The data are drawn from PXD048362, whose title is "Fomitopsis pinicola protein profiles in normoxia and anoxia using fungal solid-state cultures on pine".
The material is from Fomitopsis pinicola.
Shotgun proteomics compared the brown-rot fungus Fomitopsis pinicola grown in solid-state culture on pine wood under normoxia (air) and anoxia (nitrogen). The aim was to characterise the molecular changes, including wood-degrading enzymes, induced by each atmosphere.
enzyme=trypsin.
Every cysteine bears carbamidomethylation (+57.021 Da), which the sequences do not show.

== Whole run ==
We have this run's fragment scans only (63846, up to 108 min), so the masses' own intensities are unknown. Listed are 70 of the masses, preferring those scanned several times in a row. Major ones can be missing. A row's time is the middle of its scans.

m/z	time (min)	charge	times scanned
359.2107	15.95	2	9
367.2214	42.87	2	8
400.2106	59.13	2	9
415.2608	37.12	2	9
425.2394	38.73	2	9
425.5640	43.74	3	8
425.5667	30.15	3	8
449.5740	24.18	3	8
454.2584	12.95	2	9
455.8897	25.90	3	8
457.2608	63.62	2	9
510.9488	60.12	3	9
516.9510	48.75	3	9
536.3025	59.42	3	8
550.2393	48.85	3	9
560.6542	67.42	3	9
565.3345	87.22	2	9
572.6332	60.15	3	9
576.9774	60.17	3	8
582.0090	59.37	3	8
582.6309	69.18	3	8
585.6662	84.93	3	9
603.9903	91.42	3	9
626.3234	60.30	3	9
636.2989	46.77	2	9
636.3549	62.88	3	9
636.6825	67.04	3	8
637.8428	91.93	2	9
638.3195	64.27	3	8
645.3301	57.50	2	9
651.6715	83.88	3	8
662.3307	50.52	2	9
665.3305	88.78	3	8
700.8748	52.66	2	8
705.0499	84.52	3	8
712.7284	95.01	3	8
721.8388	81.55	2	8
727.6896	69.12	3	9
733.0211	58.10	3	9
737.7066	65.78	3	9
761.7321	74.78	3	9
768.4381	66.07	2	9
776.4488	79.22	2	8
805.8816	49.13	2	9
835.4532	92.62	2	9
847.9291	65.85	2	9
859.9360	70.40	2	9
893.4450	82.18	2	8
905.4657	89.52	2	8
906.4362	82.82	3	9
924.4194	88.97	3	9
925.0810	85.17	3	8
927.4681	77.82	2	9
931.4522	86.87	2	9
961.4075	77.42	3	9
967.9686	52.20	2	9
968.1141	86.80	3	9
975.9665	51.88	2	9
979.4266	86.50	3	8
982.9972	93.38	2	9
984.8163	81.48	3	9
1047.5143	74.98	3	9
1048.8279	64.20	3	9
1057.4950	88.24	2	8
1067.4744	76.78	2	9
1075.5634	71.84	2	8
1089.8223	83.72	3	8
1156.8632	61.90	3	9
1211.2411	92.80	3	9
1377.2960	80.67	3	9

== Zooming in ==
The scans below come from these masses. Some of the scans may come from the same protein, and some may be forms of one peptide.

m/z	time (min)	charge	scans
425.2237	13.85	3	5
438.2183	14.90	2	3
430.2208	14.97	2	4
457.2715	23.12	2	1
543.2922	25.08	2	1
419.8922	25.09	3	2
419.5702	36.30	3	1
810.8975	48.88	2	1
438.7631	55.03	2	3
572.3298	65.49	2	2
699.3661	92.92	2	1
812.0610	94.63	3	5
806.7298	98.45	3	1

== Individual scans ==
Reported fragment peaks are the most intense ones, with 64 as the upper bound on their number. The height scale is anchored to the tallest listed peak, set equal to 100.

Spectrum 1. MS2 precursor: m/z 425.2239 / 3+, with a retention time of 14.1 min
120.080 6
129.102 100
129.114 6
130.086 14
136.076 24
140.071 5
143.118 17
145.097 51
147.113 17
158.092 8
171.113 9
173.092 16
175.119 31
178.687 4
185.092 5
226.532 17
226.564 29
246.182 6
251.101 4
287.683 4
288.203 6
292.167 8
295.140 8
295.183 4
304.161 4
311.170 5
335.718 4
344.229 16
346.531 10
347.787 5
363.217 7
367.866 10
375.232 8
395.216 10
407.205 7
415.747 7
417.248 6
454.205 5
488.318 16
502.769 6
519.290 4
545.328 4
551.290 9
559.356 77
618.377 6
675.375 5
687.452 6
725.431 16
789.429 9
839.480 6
Rank 1: TAPTNPM(+15.99)KELR, probability 0.99
Marked peaks:
  145.097 a2
  175.119 y1
  725.431 y6-CH4SO
  173.092 b2
  395.216 y6++
  551.290 y9++
  789.429 y6
  158.092 y1-NH3
  363.217 y6-CH4SO++
  502.769 y8++
  417.248 y3
  288.203 y2
  129.114 imm R
  519.290 y9-CH4SO++

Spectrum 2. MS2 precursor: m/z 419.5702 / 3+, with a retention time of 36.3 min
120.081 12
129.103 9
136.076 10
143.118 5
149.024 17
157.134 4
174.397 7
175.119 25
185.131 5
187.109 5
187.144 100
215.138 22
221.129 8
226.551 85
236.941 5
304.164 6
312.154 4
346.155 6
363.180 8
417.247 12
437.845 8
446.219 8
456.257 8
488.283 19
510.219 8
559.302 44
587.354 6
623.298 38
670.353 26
Rank 1: IRDAVDVALER, probability 0.99
Marked peaks:
  670.353 b6
  175.119 y1
  488.283 y4
  417.247 y3
  456.257 b4
  587.354 y5
  304.164 y2

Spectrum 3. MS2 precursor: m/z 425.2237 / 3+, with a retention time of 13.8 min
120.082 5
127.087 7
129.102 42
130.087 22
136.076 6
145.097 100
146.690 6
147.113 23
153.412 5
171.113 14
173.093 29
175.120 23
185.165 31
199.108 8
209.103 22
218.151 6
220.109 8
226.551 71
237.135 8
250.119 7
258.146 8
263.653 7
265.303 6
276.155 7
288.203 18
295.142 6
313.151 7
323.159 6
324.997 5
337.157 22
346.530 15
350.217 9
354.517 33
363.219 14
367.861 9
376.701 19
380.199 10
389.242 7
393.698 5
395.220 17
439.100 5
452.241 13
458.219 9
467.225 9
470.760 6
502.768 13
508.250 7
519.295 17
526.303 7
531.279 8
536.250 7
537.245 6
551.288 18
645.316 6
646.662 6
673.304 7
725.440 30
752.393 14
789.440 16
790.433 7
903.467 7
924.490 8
The same precursor as scan 1 and at about the same time. Shared peaks include scan 1's b2, y1, y2, y6, y6++, y8++ and y9++.
Rank 1: TAPTNPM(+15.99)KELR, probability 0.99
Marked peaks:
  145.097 a2
  173.093 b2
  175.120 y1
  551.288 y9++
  288.203 y2
  519.295 y9-CH4SO++
  395.220 y6++
  789.440 y6
  363.219 y6-CH4SO++
  452.241 y7++
  502.768 y8++
  467.225 b5-H2O
  367.861 y9+++
  313.151 internal PTN
  903.467 y7
  295.142 internal PTN-H2O

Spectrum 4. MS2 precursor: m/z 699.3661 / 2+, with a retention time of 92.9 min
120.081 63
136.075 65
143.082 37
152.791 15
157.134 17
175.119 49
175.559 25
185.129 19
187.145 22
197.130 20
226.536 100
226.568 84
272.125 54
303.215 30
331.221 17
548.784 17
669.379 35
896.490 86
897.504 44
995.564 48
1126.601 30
Rank 1: AAEMVNLFTFVR, probability 0.99
Marked peaks:
  896.490 y7
  120.081 imm F
  272.125 b3
  175.119 y1
  995.564 y8
  143.082 b2
  669.379 y5
  1126.601 y9

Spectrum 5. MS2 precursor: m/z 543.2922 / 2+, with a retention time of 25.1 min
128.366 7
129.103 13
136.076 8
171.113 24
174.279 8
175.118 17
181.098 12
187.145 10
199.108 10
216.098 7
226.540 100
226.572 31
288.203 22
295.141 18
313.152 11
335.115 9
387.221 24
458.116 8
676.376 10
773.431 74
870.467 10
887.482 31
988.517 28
Rank 1: PTNPMKELR, probability 0.99
Marked peaks:
  773.431 y6
  887.482 y7
  988.517 y8
  387.221 y6++
  171.113 a2
  288.203 y2
  295.141 b3-H2O
  175.118 y1
  181.098 b2-H2O
  313.152 b3
  870.467 y7-NH3
  676.376 y5
  199.108 b2
  216.098 internal TN

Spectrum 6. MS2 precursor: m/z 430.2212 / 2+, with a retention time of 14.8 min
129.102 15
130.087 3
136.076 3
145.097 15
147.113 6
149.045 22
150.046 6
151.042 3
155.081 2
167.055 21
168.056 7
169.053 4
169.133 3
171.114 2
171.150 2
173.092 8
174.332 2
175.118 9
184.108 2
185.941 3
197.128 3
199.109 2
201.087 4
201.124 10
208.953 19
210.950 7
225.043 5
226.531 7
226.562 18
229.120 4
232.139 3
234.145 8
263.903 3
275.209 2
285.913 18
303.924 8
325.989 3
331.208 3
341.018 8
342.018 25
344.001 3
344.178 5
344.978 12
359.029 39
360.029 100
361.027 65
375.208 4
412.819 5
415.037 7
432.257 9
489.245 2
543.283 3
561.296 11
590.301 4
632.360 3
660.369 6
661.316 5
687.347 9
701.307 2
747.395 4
Relative to scan 3, this peptide measures about 414.22 Da lighter. Shared peaks include that scan's b2. Moved by the same mass, divided by the ion's charge: scan 3's y6 to 375.208 (y3 here), y7 to 489.245 (y4 here), y9++ to 344.178 (y6++ here).
Rank 1: TAPTNPMK, probability 0.90
Marked peaks:
  145.097 a2
  129.102 y1-H2O
  687.347 y6
  173.092 b2
  147.113 y1
  344.178 y6++
  375.208 y3
  590.301 y5
  130.087 y1-NH3
  489.245 y4
  155.081 b2-H2O

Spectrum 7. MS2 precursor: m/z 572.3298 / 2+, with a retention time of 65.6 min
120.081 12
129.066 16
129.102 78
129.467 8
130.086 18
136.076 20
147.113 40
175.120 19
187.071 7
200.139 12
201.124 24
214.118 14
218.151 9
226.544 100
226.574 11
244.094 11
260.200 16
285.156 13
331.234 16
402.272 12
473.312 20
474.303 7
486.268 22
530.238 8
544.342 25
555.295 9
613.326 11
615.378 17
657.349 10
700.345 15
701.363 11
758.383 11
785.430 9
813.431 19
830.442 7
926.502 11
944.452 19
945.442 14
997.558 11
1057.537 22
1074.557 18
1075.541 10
Rank 1: (-17.03)-QRFDGIILAK, probability 0.99
Marked peaks:
  129.102 y1-H2O
  147.113 y1
  201.124 y2-NH3
  813.431 b7
  130.086 y1-NH3
  331.234 y3
  700.345 b6
  200.139 y2-H2O
  120.081 imm F
  926.502 b8
  997.558 b9
  218.151 y2
  785.430 a7
  530.238 b4

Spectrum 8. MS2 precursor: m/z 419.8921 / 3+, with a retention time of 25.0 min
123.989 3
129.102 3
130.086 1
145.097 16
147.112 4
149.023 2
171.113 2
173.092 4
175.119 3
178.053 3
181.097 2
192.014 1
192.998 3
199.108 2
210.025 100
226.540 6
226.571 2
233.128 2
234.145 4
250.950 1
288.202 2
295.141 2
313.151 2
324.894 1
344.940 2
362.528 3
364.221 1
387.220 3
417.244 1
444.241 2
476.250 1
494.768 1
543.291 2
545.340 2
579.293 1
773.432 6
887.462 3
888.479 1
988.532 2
Against scan 3, this peptide measures about 15.99 Da lighter. Recurring here: scan 3's b2, y1 and y2. Moved by the same mass, divided by the ion's charge: that scan's y6 to 773.432, y6++ to 387.220, y7++ to 444.241, y8++ to 494.768, y9++ to 543.291.
Rank 1: TAPTNPMKELR, probability 0.99
Marked peaks:
  145.097 a2
  773.432 y6
  173.092 b2
  387.220 y6++
  175.119 y1
  362.528 y9+++
  288.202 y2
  543.291 y9++
  545.340 y4
  295.141 internal PTN-H2O
  313.151 internal PTN
  444.241 y7++
  417.244 y3
  494.768 y8++

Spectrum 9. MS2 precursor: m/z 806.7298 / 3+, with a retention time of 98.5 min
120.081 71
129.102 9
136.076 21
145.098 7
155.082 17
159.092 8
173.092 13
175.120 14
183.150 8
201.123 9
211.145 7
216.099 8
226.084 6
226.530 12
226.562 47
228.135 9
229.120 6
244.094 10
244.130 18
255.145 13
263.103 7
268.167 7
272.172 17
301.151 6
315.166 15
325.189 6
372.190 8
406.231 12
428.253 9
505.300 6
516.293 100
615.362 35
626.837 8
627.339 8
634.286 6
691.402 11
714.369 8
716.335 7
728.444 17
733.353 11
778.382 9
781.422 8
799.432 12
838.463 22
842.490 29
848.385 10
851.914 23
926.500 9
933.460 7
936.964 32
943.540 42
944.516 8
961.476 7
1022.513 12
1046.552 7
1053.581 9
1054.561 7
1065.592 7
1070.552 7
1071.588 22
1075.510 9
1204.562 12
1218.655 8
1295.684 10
Rank 1: YDPGIGIFGMDFYVVMGRPGAR, probability 0.90
Marked peaks:
  120.081 imm F
  936.964 y17++
  851.914 y15++
  136.076 imm Y
  175.120 y1
  778.382 y14++
  627.339 y11++ isotope
  626.837 y11++
  1070.552 y20++

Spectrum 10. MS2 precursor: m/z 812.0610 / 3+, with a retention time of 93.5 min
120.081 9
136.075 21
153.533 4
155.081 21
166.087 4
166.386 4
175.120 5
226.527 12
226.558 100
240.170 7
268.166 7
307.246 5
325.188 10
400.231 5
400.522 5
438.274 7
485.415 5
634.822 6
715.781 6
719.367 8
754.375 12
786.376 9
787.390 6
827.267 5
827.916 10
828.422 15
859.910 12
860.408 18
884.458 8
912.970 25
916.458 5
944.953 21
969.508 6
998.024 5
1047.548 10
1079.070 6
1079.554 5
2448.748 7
Against scan 9, this peptide measures about 15.99 Da heavier. Recurring here: scan 9's y1. Moved by the same mass, divided by the ion's charge: that scan's y11++ to 634.822, y14++ to 786.376, y15++ to 859.910, y17++ to 944.953.
Rank 1: YDPGIGIFGMDFYVVM(+15.99)GRPGAR, probability 0.75; else YDPGIGIFGM(+15.99)DFYVVMGRPGAR, probability 0.15
Marked peaks (best match):
  912.970 y17-CH4SO++
  944.953 y17++
  136.075 imm Y
  860.408 y15++ isotope
  828.422 y15-CH4SO++ isotope
  754.375 y14-CH4SO++
  859.910 y15++
  827.916 y15-CH4SO++
  325.188 internal PGIG
  120.081 imm F
  786.376 y14++
  884.458 y16-CH4SO++
  719.367 y20+++
  268.166 internal PGI
  438.274 internal PGIGI
  634.822 y11++
  175.120 y1
  400.231 y4
  916.458 y16++

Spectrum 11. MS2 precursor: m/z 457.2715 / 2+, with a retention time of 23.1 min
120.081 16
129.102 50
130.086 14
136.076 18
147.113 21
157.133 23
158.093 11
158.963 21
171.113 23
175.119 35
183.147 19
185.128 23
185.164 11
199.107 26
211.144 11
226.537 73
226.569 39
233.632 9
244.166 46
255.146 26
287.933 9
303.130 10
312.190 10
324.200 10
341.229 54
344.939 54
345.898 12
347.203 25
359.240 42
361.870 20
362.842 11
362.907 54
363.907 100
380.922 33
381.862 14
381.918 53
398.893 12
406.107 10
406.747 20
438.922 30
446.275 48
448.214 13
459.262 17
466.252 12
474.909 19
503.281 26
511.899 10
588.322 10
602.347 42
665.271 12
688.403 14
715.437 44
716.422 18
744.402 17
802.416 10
Rank 1: TPLVSATPK, probability 0.99
Marked peaks:
  129.102 y1-H2O
  244.166 y2
  715.437 y7
  602.347 y6
  199.107 b2
  503.281 y5
  171.113 a2
  147.113 y1
  406.747 y8++
  130.086 y1-NH3
  312.190 b3

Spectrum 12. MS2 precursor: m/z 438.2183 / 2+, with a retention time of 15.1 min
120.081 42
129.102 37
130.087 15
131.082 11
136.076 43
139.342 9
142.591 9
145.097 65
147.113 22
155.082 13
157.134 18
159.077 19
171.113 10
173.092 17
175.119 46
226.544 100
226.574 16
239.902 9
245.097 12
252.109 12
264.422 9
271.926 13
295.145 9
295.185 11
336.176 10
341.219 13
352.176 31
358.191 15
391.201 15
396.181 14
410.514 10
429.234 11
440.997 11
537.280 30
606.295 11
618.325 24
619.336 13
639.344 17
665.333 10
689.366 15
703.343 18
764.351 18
Relative to scan 6, the neutral mass is about 15.99 Da heavier. Recurring here: that scan's b2 and y1. Shifted by that mass, divided by the ion's charge: that scan's y3 to 391.201, y5 to 606.295, y6 to 703.343, y6++ to 352.176.
Rank 1: TAPTNPM(+15.99)K, probability 0.95
Marked peaks:
  145.097 a2
  129.102 y1-H2O
  352.176 y6++
  147.113 y1
  703.343 y6
  639.344 y6-CH4SO
  173.092 b2
  130.087 y1-NH3
  391.201 y3
  155.082 b2-H2O
  606.295 y5

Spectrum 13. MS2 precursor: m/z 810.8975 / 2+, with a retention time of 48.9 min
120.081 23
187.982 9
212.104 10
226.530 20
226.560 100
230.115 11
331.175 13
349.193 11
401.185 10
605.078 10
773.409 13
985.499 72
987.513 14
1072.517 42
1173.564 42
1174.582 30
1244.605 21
Rank 1: AGTFATSPDIEVQER, probability 0.90
Marked peaks:
  985.499 y8
  1173.564 y10
  1072.517 y9
  120.081 imm F
  1244.605 y11
  773.409 y6
  230.115 b3
  212.104 b3-H2O

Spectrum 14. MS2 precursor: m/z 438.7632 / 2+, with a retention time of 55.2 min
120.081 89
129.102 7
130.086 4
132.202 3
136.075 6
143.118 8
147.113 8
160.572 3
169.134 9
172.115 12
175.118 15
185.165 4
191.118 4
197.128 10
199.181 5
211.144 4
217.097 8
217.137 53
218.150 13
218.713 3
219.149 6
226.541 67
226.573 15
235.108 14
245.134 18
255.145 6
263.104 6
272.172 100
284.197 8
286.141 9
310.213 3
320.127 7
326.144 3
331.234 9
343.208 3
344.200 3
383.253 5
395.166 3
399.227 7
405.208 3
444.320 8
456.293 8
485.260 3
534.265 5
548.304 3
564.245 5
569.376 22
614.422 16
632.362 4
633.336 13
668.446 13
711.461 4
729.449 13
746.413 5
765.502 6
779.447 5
Against scan 7, this peptide measures about 267.13 Da lighter. The peaks in common include scan 7's y1, y2 and y3. Shifted by that mass: that scan's b4 to 263.104 (b2 here).
Rank 1: FDGIILAK, probability 0.99
Marked peaks:
  120.081 imm F
  614.422 y6
  235.108 a2
  729.449 y7
  218.150 y2
  331.234 y3
  286.141 internal DGI
  147.113 y1
  284.197 internal GII
  444.320 y4
  129.102 y1-H2O
  399.227 internal DGII
  320.127 b3
  263.104 b2
  130.086 y1-NH3

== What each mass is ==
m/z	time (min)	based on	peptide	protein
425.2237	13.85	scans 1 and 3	TAPTNPM(+15.99)KELR	60S ribosomal protein L11 (S8FXH3)
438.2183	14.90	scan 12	TAPTNPM(+15.99)K	60S ribosomal protein L11 (S8FXH3)
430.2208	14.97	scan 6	TAPTNPMK	60S ribosomal protein L11 (S8FXH3)
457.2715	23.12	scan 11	TPLVSATPK	AP-3 complex subunit delta (S8FYU2)
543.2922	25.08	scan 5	PTNPMKELR	60S ribosomal protein L11 (S8FXH3)
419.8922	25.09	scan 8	TAPTNPMKELR	60S ribosomal protein L11 (S8FXH3)
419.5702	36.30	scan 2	IRDAVDVALER	AP-3 complex subunit delta (S8FYU2)
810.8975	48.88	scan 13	AGTFATSPDIEVQER	AP-3 complex subunit delta (S8FYU2)
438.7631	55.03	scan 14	FDGIILAK	60S ribosomal protein L11 (S8FXH3)
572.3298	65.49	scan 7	(-17.03)-QRFDGIILAK	60S ribosomal protein L11 (S8FXH3)
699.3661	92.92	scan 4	AAEMVNLFTFVR	AP-3 complex subunit delta (S8FYU2)
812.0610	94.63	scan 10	YDPGIGIFGMDFYVVM(+15.99)GRPGAR (site uncertain)	60S ribosomal protein L11 (S8FXH3)
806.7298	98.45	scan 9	YDPGIGIFGMDFYVVMGRPGAR	60S ribosomal protein L11 (S8FXH3)

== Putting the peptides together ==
- Scans 1, 3, 5, 6, 7, 8, 9, 10, 12 and 14: 6 peptides of 60S ribosomal protein L11 (FOMPIDRAFT_1159520, S8FXH3, Fomitopsis schrenkii). These scans cover residues 6-16, 119-140 and 168-177 of its 177 residues.
- Scans 2, 4, 11 and 13: 4 peptides of AP-3 complex subunit delta (FOMPIDRAFT_1022378, S8FYU2, Fomitopsis schrenkii). These scans cover residues 392-400 and 568-605 of its 919 residues.